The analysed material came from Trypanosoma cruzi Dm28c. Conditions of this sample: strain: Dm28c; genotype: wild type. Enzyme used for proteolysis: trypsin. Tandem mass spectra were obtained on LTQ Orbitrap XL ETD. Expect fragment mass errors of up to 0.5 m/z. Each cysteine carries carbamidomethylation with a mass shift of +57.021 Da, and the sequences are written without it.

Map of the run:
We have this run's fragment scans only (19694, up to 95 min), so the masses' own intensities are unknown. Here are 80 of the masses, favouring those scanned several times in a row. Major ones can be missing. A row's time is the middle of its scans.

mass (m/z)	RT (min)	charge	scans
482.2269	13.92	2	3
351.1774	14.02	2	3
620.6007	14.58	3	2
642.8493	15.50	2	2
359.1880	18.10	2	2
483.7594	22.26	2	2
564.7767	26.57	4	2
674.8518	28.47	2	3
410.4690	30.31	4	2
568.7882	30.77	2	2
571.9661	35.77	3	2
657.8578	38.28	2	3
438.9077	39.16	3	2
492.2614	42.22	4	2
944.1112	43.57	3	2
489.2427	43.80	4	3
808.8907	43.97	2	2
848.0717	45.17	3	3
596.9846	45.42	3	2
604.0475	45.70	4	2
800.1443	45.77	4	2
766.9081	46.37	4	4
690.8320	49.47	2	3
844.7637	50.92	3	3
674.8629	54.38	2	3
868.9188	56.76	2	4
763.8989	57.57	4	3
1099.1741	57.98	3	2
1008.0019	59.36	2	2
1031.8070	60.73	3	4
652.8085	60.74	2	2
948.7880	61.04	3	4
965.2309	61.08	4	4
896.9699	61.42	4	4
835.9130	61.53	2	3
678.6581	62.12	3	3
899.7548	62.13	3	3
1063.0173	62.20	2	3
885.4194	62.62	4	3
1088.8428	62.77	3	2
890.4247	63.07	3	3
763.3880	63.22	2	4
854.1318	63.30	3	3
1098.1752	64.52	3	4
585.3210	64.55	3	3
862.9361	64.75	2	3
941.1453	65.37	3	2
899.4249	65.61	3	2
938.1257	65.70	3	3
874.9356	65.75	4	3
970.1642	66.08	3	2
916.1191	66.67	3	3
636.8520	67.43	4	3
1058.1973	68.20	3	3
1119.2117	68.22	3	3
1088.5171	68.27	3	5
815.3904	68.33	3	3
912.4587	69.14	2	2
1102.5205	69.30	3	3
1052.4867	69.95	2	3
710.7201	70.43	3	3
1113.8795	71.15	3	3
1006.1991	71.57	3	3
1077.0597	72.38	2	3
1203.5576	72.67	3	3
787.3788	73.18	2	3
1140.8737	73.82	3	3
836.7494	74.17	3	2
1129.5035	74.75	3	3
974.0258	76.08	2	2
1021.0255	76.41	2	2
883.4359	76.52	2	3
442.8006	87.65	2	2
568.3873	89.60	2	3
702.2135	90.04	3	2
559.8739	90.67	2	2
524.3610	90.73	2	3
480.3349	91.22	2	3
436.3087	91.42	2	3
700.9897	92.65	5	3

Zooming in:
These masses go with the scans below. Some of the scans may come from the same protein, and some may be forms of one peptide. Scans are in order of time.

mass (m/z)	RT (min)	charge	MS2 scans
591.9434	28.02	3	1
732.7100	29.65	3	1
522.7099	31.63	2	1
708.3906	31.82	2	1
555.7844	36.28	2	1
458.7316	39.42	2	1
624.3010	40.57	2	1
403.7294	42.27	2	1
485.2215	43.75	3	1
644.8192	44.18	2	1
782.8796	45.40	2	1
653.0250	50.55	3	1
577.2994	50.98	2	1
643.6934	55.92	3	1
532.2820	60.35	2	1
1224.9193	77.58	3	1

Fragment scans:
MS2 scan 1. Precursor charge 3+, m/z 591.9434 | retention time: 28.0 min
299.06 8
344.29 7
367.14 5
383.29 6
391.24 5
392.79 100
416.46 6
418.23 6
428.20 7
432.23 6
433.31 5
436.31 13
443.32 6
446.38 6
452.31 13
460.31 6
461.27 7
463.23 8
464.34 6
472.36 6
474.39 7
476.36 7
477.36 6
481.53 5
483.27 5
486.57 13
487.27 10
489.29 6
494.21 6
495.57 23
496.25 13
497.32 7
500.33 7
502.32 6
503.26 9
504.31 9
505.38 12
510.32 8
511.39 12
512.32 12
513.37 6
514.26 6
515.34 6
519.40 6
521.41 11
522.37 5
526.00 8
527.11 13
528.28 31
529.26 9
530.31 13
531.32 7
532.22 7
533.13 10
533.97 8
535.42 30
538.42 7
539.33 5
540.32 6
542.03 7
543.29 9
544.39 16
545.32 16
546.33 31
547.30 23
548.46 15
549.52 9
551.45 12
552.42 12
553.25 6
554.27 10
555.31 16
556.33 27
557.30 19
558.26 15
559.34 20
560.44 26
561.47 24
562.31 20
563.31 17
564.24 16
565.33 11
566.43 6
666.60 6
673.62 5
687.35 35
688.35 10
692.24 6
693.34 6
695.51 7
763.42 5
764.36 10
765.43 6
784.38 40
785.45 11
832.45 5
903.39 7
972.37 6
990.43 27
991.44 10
Top hit: GDGHPPAAEASPPSAGEAR
Confidence in the match: firm
Source protein: Uncharacterized protein (C4B63_127g37, A0A2V2UQB4)
Peak labels:
367.14 b4
392.79 y8 2+
432.23 y4
436.31 y9 2+
452.31 b10 2+
503.26 y5
535.42 b12-H2O 2+
543.29 b6-H2O
544.39 b12 2+
687.35 y7
688.35 y7 13C
784.38 y8
785.45 y8 13C
832.45 b9
903.39 b10
990.43 b11
991.44 b11 13C

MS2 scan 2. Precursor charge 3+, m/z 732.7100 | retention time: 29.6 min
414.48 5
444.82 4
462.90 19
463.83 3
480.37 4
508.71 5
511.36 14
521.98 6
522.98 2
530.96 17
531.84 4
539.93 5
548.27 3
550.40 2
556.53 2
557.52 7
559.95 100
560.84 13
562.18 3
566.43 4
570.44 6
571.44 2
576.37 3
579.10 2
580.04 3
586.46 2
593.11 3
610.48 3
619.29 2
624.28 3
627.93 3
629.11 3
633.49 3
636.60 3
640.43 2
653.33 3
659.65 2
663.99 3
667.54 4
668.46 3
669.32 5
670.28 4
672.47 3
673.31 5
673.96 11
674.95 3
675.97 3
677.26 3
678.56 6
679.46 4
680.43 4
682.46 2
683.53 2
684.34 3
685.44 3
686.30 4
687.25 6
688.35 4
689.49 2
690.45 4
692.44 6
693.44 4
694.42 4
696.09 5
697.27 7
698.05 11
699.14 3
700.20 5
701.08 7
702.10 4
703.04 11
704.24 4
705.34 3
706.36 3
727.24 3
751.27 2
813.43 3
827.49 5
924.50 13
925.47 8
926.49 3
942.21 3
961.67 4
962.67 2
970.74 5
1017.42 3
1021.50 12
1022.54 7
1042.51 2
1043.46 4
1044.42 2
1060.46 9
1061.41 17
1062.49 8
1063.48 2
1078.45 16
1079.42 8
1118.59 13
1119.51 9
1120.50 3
Top hit: QQQQQQHATPPPPPTVASQK
Confidence in the match: good
Source protein: Nuclear transmembrane protein (TCDM_03630, V5B346)
Peak labels:
462.90 y9 2+
511.36 y10 2+
559.95 y11 2+
827.49 y8
924.50 y9
925.47 y9 13C
1021.50 y10
1022.54 y10 13C
1060.46 b9-H2O
1061.41 b9-NH3
1062.49 b9-NH3 13C
1078.45 b9
1079.42 b9 13C
1118.59 y11
1119.51 y11 13C

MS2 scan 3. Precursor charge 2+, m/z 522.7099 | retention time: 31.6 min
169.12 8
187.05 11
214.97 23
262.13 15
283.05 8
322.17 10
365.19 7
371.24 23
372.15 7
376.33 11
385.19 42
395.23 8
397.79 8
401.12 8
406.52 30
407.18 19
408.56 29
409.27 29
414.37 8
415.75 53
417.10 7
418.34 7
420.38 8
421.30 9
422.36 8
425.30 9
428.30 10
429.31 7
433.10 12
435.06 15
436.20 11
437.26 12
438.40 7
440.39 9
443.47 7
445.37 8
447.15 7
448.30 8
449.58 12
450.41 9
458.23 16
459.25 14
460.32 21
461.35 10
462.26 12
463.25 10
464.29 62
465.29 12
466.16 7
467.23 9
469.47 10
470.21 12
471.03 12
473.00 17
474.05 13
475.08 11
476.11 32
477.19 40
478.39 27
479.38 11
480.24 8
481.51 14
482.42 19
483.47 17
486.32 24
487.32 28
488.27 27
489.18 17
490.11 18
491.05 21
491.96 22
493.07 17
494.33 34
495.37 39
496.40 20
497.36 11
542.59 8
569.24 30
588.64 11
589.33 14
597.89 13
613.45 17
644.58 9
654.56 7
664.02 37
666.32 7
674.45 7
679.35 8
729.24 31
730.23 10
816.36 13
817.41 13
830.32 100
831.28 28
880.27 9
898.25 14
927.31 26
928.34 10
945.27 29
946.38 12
Top hit: VDTCCFDK
Confidence in the match: firm
Source protein: Cation-transporting ATPase (TCDM_01802, V5BNZ8)
Peak labels:
187.05 a2
262.13 y2
365.19 y5 2+
409.27 y3
415.75 y6 2+
476.11 b4
569.24 y4
729.24 y5
730.23 y5 13C
830.32 y6
831.28 y6 13C
880.27 b7-H2O
898.25 b7
927.31 y7-H2O
945.27 y7
946.38 y7 13C

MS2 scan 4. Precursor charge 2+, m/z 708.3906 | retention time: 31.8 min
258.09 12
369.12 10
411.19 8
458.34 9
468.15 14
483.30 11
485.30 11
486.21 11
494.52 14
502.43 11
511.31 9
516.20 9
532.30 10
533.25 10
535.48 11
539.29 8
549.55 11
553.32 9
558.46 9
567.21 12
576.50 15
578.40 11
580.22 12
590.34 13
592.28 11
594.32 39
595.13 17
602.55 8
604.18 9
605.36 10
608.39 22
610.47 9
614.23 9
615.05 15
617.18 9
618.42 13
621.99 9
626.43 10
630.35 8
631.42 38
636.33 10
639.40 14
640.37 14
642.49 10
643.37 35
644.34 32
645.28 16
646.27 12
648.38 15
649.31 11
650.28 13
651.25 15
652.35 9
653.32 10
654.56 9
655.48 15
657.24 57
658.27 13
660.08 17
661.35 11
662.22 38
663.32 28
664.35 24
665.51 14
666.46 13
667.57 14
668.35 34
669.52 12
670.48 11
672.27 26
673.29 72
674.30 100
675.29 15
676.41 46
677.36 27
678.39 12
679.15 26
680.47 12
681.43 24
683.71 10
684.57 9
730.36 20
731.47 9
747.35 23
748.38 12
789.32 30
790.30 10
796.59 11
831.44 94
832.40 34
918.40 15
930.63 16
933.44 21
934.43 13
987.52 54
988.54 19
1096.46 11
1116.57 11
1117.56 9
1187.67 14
Top hit: EVAEGVTVEQVKK
Confidence in the match: firm
Source protein: Succinyl-CoA:3-ketoacid-coenzyme A transferase (TCDM_01578, V5DQB8)
Peak labels:
411.19 b4-H2O
468.15 b5-H2O
486.21 b5
502.43 y4
567.21 b6-H2O
594.32 y11 2+
631.42 y5
668.35 b7-H2O
669.52 b7-H2O 13C
730.36 y6
731.47 y6 13C
831.44 y7
832.40 y7 13C
930.63 y8
987.52 y9
988.54 y9 13C
1116.57 y10
1117.56 y10 13C
1187.67 y11

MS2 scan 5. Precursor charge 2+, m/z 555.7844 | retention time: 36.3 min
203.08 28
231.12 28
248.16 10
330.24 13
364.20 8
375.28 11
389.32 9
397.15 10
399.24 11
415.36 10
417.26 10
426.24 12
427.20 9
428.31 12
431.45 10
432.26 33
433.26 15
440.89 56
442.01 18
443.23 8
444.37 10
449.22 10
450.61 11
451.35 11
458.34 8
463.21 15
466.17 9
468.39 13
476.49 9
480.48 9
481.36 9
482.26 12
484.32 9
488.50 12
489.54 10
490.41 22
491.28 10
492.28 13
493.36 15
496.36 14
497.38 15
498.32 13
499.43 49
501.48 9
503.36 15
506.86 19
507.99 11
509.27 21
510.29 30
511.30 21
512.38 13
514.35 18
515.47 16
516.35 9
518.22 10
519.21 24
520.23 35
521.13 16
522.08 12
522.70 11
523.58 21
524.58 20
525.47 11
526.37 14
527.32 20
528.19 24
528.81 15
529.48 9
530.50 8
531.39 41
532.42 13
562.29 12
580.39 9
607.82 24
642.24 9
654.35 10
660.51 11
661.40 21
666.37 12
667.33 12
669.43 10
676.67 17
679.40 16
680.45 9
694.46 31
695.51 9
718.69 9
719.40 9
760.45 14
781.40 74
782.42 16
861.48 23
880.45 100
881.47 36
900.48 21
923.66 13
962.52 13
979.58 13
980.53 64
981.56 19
Top hit: MVVSYVGNNK
Confidence in the match: firm
Source protein: Succinyl-CoA:3-ketoacid-coenzyme A transferase (TCDM_01578, V5DQB8)
Peak labels:
203.08 a2
231.12 b2
330.24 b3
375.28 y3
399.24 b4-H2O
417.26 b4
432.26 y4
440.89 y8 2+
531.39 y5
532.42 y5 13C
562.29 b5-H2O
580.39 b5
661.40 b6-H2O
679.40 b6
680.45 b6 13C
694.46 y6
695.51 y6 13C
781.40 y7
782.42 y7 13C
880.45 y8
881.47 y8 13C
962.52 y9-NH3
979.58 y9

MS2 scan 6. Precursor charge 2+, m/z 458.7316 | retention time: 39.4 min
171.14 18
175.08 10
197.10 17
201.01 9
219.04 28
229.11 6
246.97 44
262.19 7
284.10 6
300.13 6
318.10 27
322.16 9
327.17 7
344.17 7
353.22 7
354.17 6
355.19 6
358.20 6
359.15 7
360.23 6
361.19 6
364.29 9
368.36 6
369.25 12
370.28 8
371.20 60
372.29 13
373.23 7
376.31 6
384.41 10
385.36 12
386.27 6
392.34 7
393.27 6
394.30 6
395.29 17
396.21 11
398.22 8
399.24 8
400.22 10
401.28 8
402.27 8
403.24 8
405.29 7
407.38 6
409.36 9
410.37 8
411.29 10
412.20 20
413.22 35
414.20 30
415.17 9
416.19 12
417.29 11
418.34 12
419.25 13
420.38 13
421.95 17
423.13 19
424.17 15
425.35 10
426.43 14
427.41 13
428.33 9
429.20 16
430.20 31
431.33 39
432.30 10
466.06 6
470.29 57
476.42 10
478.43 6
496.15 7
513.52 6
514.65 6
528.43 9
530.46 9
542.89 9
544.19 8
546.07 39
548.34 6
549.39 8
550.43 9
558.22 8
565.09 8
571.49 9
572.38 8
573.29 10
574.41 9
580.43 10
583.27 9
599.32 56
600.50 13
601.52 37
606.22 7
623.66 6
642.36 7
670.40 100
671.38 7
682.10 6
Top hit: DMAEVPVR
Confidence in the match: firm
Source protein: Cation-transporting ATPase (TCDM_01802, V5BNZ8)
Peak labels:
175.08 y1
219.04 a2
229.11 b2-H2O
246.97 b2
318.10 b3
353.22 y3-H2O
371.20 y3
372.29 y3 13C
470.29 y4
546.07 b5
599.32 y5
600.50 y5 13C
670.40 y6
671.38 y6 13C

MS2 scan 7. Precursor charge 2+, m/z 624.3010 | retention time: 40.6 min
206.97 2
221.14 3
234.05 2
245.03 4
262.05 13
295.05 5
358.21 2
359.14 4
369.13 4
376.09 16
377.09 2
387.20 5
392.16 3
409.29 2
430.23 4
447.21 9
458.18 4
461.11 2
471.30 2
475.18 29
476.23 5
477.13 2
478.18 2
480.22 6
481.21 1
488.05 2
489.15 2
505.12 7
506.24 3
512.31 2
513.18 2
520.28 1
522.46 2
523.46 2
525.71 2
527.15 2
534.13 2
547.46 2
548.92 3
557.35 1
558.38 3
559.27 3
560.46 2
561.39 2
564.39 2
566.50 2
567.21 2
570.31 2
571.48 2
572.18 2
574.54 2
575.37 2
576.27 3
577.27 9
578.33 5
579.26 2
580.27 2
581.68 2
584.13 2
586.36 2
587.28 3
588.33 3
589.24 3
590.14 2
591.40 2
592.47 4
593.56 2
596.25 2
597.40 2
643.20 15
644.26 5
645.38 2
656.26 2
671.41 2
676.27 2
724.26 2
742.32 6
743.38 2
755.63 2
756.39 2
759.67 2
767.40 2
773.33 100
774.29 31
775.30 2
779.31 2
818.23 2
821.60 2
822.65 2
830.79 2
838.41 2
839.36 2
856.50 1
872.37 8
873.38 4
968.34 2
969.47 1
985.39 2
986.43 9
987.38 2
Top hit: NFNVPVGQCGR
Confidence in the match: firm
Source protein: Succinyl-CoA:3-ketoacid-coenzyme A transferase (TCDM_01578, V5DQB8)
Peak labels:
234.05 a2
245.03 b2-NH3
262.05 b2
358.21 b3-H2O
359.14 b3-NH3
376.09 b3
377.09 b3 13C
387.20 y7 2+
392.16 y3
447.21 a4
458.18 b4-NH3
475.18 b4
476.23 b4 13C
572.18 b5
577.27 y5
676.27 y6
773.33 y7
774.29 y7 13C
839.36 b8-NH3
872.37 y8
873.38 y8 13C
986.43 y9
987.38 y9 13C

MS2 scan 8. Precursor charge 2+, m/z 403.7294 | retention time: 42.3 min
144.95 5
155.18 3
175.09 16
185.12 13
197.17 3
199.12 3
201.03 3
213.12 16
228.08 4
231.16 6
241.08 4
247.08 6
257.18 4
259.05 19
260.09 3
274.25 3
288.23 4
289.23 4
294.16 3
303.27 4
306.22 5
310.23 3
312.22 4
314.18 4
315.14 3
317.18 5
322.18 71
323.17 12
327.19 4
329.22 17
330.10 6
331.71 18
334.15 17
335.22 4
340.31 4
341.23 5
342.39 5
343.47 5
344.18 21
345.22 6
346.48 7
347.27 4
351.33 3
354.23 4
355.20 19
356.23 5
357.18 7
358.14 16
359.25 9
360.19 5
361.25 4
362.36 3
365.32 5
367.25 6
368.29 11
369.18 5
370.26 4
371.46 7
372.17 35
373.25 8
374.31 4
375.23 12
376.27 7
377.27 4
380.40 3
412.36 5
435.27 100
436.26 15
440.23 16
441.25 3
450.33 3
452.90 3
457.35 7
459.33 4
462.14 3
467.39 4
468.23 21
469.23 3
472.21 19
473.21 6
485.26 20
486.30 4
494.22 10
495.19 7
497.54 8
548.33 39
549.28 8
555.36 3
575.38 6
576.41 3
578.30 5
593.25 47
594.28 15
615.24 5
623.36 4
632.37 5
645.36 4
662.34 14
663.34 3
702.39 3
Top hit: SGNLIFR
Confidence in the match: firm
Source protein: Succinyl-CoA:3-ketoacid-coenzyme A transferase (TCDM_01578, V5DQB8)
Peak labels:
144.95 b2
175.09 y1
231.16 a3
241.08 b3-H2O
259.05 b3
322.18 y2
331.71 y5 2+
344.18 a4
355.20 b4-NH3
356.23 b4-NH3 13C
372.17 b4
373.25 b4 13C
435.27 y3
436.26 y3 13C
468.23 b5-NH3
469.23 b5-NH3 13C
485.26 b5
486.30 b5 13C
548.33 y4
549.28 y4 13C
632.37 b6
645.36 y5-NH3
662.34 y5
663.34 y5 13C
702.39 y6-NH3

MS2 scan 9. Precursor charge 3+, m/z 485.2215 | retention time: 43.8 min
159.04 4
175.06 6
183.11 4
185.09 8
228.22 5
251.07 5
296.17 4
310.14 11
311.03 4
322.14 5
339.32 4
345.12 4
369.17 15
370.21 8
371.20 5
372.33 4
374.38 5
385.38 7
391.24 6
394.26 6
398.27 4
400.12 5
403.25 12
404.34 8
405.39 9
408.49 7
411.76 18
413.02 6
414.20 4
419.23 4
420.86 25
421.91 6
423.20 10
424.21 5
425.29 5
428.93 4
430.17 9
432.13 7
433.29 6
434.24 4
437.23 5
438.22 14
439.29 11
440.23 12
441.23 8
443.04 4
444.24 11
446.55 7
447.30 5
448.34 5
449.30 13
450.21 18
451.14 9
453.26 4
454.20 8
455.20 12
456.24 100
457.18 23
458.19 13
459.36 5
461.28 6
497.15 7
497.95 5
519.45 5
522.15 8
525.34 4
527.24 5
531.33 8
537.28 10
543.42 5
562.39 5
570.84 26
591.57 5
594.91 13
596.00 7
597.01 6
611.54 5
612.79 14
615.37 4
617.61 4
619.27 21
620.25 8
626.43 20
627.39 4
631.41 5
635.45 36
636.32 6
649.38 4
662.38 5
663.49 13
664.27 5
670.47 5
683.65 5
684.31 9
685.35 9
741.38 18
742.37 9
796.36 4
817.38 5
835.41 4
Top hit: SPEFTSWYSGHR
Confidence in the match: firm
Source protein: Nuclear transmembrane protein (TCDM_03630, V5B346)
Peak labels:
159.04 immonium W
175.06 y1
310.14 y5 2+
369.17 y3
403.25 y6 2+
456.24 y4
457.18 y4 13C
461.28 b4
570.84 y9 2+
619.27 y5
620.25 y5 13C
635.45 y10 2+
649.38 b6
684.31 y11 2+
835.41 b7

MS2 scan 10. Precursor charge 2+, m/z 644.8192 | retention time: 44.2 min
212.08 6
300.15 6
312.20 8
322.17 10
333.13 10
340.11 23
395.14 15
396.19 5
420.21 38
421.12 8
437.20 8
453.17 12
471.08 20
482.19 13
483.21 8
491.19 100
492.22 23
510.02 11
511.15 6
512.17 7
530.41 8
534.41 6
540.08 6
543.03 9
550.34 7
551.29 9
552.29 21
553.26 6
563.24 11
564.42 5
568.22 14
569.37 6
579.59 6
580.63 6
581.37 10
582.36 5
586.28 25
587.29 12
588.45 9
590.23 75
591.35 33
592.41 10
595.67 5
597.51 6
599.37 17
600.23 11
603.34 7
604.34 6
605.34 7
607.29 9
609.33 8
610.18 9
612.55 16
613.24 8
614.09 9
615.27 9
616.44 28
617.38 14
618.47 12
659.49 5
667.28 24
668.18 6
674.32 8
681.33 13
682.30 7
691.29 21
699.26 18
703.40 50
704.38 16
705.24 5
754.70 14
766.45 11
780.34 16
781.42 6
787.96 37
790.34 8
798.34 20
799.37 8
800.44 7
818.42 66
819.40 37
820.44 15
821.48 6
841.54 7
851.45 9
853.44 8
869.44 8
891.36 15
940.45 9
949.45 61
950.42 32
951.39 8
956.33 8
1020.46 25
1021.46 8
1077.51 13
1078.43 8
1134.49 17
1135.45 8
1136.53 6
Top hit: GPGGAMDLVASGTR
Confidence in the match: firm
Source protein: Succinyl-CoA:3-ketoacid-coenzyme A transferase (TCDM_01578, V5DQB8)
Peak labels:
212.08 b3
312.20 a5
322.17 b5-H2O
333.13 y3
340.11 b5
420.21 y4
421.12 y4 13C
453.17 b6-H2O
471.08 b6
491.19 y5
492.22 y5 13C
568.22 b7-H2O
569.37 b7-H2O 13C
586.28 b7
587.29 b7 13C
590.23 y6
591.35 y6 13C
616.44 y13 2+
681.33 b8-H2O
682.30 b8-H2O 13C
699.26 b8
703.40 y7
704.38 y7 13C
780.34 b9-H2O
781.42 b9-H2O 13C
798.34 b9
799.37 b9 13C
818.42 y8
819.40 y8 13C
851.45 b10-H2O
869.44 b10
949.45 y9
950.42 y9 13C
956.33 b11
1020.46 y10
1021.46 y10 13C
1077.51 y11
1078.43 y11 13C
1134.49 y12
1135.45 y12 13C

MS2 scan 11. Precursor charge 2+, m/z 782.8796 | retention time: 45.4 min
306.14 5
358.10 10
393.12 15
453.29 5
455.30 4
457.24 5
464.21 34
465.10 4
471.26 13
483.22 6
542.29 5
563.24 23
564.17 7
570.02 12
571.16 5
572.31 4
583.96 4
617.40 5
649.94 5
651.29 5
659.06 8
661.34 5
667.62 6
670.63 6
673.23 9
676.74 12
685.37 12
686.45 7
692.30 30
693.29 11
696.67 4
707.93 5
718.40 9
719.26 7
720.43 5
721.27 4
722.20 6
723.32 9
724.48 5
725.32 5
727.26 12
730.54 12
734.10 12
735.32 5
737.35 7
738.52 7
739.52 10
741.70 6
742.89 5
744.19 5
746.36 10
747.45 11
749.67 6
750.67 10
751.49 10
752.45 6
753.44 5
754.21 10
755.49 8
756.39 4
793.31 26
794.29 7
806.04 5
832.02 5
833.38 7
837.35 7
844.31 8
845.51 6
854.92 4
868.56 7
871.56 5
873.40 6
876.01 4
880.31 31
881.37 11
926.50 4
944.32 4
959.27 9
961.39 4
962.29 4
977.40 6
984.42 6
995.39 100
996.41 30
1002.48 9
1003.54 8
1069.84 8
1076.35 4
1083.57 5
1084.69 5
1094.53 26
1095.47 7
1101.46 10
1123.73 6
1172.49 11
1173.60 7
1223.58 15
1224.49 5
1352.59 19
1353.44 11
Top hit: LVEEVDSTEVASMR
Confidence in the match: firm
Source protein: Cation-transporting ATPase (TCDM_01802, V5BNZ8)
Peak labels:
306.14 y2
393.12 y3
464.21 y4
465.10 y4 13C
471.26 b4
542.29 a5
563.24 y5
564.17 y5 13C
676.74 y12 2+
685.37 b6
686.45 b6 13C
692.30 y6
693.29 y6 13C
793.31 y7
794.29 y7 13C
873.40 b8
880.31 y8
881.37 y8 13C
977.40 y9-H2O
984.42 b9-H2O
995.39 y9
996.41 y9 13C
1002.48 b9
1083.57 b10-H2O
1094.53 y10
1095.47 y10 13C
1101.46 b10
1172.49 b11
1173.60 b11 13C
1223.58 y11
1224.49 y11 13C
1352.59 y12
1353.44 y12 13C

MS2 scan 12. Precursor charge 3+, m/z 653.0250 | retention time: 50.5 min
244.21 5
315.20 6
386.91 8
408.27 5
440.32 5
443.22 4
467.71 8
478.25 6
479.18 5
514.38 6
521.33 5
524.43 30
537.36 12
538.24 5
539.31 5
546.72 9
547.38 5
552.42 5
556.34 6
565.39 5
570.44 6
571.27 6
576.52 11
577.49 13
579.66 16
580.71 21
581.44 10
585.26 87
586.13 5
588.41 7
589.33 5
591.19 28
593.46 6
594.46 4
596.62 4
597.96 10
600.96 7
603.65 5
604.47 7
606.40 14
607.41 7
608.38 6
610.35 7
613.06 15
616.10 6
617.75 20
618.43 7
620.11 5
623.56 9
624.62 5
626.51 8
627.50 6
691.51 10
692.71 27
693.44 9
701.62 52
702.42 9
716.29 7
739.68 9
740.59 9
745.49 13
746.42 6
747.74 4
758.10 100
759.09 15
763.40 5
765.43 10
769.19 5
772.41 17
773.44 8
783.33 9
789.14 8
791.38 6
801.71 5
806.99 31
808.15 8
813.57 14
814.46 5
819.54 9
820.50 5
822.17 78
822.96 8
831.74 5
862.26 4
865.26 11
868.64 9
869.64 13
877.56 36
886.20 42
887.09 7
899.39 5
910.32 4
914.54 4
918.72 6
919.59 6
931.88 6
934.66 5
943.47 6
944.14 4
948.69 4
Top hit: ADQQLQLILDKNSELTK
Confidence in the match: firm
Source protein: Uncharacterized protein (C4B63_127g37, A0A2V2UQB4)
Peak labels:
315.20 b3
443.22 b4
467.71 y8 2+
524.43 y9 2+
556.34 b5
577.49 y5
580.71 y10 2+
591.19 y15 3+
691.51 y6
701.62 y12 2+
758.10 y13 2+
819.54 y7
820.50 y7 13C
822.17 y14 2+
886.20 y15 2+

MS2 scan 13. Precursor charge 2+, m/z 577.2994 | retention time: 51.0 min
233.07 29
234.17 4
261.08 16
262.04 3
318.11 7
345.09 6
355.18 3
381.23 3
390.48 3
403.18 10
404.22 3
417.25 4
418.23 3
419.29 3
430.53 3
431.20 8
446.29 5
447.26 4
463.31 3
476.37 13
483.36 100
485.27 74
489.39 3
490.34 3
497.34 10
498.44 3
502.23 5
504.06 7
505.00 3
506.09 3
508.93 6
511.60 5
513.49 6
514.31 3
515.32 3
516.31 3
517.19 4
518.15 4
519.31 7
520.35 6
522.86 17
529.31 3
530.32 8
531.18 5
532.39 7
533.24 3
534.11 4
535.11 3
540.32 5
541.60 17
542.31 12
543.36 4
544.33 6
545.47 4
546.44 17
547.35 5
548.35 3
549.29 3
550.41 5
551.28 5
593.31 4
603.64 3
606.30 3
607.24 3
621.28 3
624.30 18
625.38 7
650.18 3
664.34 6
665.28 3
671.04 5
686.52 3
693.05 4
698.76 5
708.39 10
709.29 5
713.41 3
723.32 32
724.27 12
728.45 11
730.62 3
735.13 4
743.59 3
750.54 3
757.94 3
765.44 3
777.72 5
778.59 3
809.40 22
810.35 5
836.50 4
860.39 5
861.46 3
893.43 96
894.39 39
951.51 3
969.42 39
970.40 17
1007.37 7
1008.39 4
Top hit: AICTDFSLVK
Confidence in the match: firm
Source protein: Succinyl-CoA:3-ketoacid-coenzyme A transferase (TCDM_01578, V5DQB8)
Peak labels:
345.09 b3
476.37 y8-H2O 2+
485.27 y8 2+
593.31 y5
708.39 y6
709.29 y6 13C
809.40 y7
810.35 y7 13C
969.42 y8
970.40 y8 13C
1007.37 b9
1008.39 b9 13C

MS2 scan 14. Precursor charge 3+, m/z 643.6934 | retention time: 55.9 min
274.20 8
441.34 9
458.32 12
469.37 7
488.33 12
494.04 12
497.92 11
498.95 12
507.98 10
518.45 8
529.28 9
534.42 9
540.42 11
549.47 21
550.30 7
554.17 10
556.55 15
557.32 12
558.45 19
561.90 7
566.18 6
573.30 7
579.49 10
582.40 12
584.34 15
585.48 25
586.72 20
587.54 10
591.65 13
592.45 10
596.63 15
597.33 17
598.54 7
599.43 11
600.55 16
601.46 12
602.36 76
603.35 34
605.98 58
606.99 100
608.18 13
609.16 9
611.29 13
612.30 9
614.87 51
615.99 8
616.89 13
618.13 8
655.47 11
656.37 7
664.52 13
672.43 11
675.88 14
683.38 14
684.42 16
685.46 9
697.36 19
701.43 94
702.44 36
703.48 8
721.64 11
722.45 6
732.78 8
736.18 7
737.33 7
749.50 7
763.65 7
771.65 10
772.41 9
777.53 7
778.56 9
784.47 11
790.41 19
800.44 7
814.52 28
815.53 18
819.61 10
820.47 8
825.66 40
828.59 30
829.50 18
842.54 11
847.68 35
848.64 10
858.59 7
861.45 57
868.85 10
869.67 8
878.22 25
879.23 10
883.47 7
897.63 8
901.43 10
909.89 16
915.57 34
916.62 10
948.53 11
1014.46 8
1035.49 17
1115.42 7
Top hit: VKEEADQTLTLVNTLVR
Confidence in the match: firm
Source protein: Uncharacterized protein (C4B63_127g37, A0A2V2UQB4)
Peak labels:
274.20 y2
458.32 y8 2+ or a4
469.37 b4-NH3
488.33 y4
507.98 b9 2+
558.45 b10 2+
584.34 y5-H2O
602.36 y5
603.35 y5 13C
605.98 b11-H2O 2+
614.87 b11 2+
664.52 b12 2+
672.43 b6
683.38 y6-H2O
684.42 y6-NH3
685.46 y6-NH3 13C
701.43 y6
702.44 y6 13C
721.64 b13 2+
800.44 b7
814.52 y7
815.53 y7 13C
828.59 b15 2+
878.22 b16 2+
883.47 b8-H2O
901.43 b8
915.57 y8 or y16 2+
1014.46 b9
1115.42 b10

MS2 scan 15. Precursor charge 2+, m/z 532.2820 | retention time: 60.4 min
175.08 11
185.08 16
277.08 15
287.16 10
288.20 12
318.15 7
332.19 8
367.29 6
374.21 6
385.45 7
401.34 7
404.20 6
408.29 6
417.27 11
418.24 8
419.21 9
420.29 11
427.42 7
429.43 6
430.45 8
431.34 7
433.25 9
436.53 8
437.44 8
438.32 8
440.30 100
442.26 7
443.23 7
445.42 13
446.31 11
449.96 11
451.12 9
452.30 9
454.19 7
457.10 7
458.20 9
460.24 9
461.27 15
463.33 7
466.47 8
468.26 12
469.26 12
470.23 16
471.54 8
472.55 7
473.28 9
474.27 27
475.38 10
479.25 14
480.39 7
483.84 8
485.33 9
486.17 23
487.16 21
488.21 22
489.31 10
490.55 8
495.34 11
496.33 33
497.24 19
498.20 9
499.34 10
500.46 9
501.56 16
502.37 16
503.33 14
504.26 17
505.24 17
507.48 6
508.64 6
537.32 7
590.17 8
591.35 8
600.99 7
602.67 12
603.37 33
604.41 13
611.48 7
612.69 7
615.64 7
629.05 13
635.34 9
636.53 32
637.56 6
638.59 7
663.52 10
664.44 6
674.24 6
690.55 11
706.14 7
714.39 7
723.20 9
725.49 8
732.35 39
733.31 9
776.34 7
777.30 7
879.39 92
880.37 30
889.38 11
Top hit: ALFEEWIR
Confidence in the match: firm
Source protein: Uncharacterized protein (C3747_137g77, A0A2V2W9F0)
Peak labels:
175.08 y1
185.08 b2
288.20 y2
332.19 b3
440.30 y6 2+
461.27 b4
474.27 y3
475.38 y3 13C
590.17 b5
603.37 y4
604.41 y4 13C
714.39 y5-H2O
732.35 y5
733.31 y5 13C
776.34 b6
879.39 y6
880.37 y6 13C
889.38 b7

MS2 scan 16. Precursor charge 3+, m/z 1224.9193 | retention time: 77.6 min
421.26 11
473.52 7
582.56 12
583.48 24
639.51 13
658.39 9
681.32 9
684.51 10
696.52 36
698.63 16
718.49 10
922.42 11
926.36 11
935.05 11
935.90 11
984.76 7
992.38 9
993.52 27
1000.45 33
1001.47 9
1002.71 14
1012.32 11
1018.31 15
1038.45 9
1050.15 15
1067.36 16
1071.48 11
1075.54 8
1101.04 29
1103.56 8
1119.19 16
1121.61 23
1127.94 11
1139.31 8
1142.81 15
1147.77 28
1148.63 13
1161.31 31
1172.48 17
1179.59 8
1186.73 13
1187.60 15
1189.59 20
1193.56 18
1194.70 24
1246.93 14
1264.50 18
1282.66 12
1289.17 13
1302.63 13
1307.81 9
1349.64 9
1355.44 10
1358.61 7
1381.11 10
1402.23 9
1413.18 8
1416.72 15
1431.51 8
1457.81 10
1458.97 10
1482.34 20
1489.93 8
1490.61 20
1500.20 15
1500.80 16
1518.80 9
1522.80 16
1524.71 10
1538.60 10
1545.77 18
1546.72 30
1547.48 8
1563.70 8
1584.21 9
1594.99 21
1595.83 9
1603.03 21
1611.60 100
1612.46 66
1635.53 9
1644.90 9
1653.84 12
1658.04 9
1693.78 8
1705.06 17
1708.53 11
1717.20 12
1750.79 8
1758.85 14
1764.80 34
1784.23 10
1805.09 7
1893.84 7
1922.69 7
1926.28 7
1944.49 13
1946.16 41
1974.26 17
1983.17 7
Top hit: AAVPLPPPESTSDFLMQSLFNEDDM[+15.9949]DLGGPPQIK
Confidence in the match: good
Source protein: Cation-transporting ATPase (TCDM_01802, V5BNZ8)
Peak labels:
582.56 y5
639.51 y6
696.52 y7
935.05 b18 2+
1071.48 y10
1147.77 b12
1148.63 b12 13C
1186.73 b22 2+ or y11
1522.80 b15
1594.99 b30 2+
1611.60 y29 2+
1653.84 b16
1805.09 y16

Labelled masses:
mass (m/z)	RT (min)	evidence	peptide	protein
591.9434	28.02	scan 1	GDGHPPAAEASPPSAGEAR	Uncharacterized protein (A0A2V2UQB4)
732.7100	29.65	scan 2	QQQQQQHATPPPPPTVASQK	Nuclear transmembrane protein (V5B346)
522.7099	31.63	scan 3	VDTCCFDK	Cation-transporting ATPase (V5BNZ8)
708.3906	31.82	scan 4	EVAEGVTVEQVKK	Succinyl-CoA:3-ketoacid-coenzyme A transferase (V5DQB8)
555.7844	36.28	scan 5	MVVSYVGNNK	Succinyl-CoA:3-ketoacid-coenzyme A transferase (V5DQB8)
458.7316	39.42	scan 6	DMAEVPVR	Cation-transporting ATPase (V5BNZ8)
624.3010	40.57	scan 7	NFNVPVGQCGR	Succinyl-CoA:3-ketoacid-coenzyme A transferase (V5DQB8)
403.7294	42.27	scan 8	SGNLIFR	Succinyl-CoA:3-ketoacid-coenzyme A transferase (V5DQB8)
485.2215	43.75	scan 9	SPEFTSWYSGHR	Nuclear transmembrane protein (V5B346)
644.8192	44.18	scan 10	GPGGAMDLVASGTR	Succinyl-CoA:3-ketoacid-coenzyme A transferase (V5DQB8)
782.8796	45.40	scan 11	LVEEVDSTEVASMR	Cation-transporting ATPase (V5BNZ8)
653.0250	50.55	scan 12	ADQQLQLILDKNSELTK	Uncharacterized protein (A0A2V2UQB4)
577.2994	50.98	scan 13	AICTDFSLVK	Succinyl-CoA:3-ketoacid-coenzyme A transferase (V5DQB8)
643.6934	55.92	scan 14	VKEEADQTLTLVNTLVR	Uncharacterized protein (A0A2V2UQB4)
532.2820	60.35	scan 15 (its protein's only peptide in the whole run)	ALFEEWIR	Uncharacterized protein (A0A2V2W9F0) (rests on one peptide)
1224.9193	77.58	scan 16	AAVPLPPPESTSDFLMQSLFNEDDM[+15.9949]DLGGPPQIK	Cation-transporting ATPase (V5BNZ8)

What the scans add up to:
- Scans 1, 12 and 14: 3 peptides of Uncharacterized protein (C4B63_127g37, A0A2V2UQB4). These scans cover residues 33-51, 124-140 and 149-165 of its 195 residues.
- Scans 2 and 9: 2 peptides of Nuclear transmembrane protein (TCDM_03630, V5B346). These scans cover residues 52-71 and 147-158 of its 302 residues.
- Scans 3, 6, 11 and 16: 4 peptides of Cation-transporting ATPase (TCDM_01802, V5BNZ8). These scans cover residues 253-260, 479-486, 961-994 and 1119-1132 of its 1246 residues.
- Scans 4, 5, 7, 8, 10 and 13: 6 peptides of Succinyl-CoA:3-ketoacid-coenzyme A transferase (TCDM_01578, V5DQB8). These scans cover residues 83-92, 174-183, 190-196, 201-211, 395-408 and 459-471 of its 491 residues.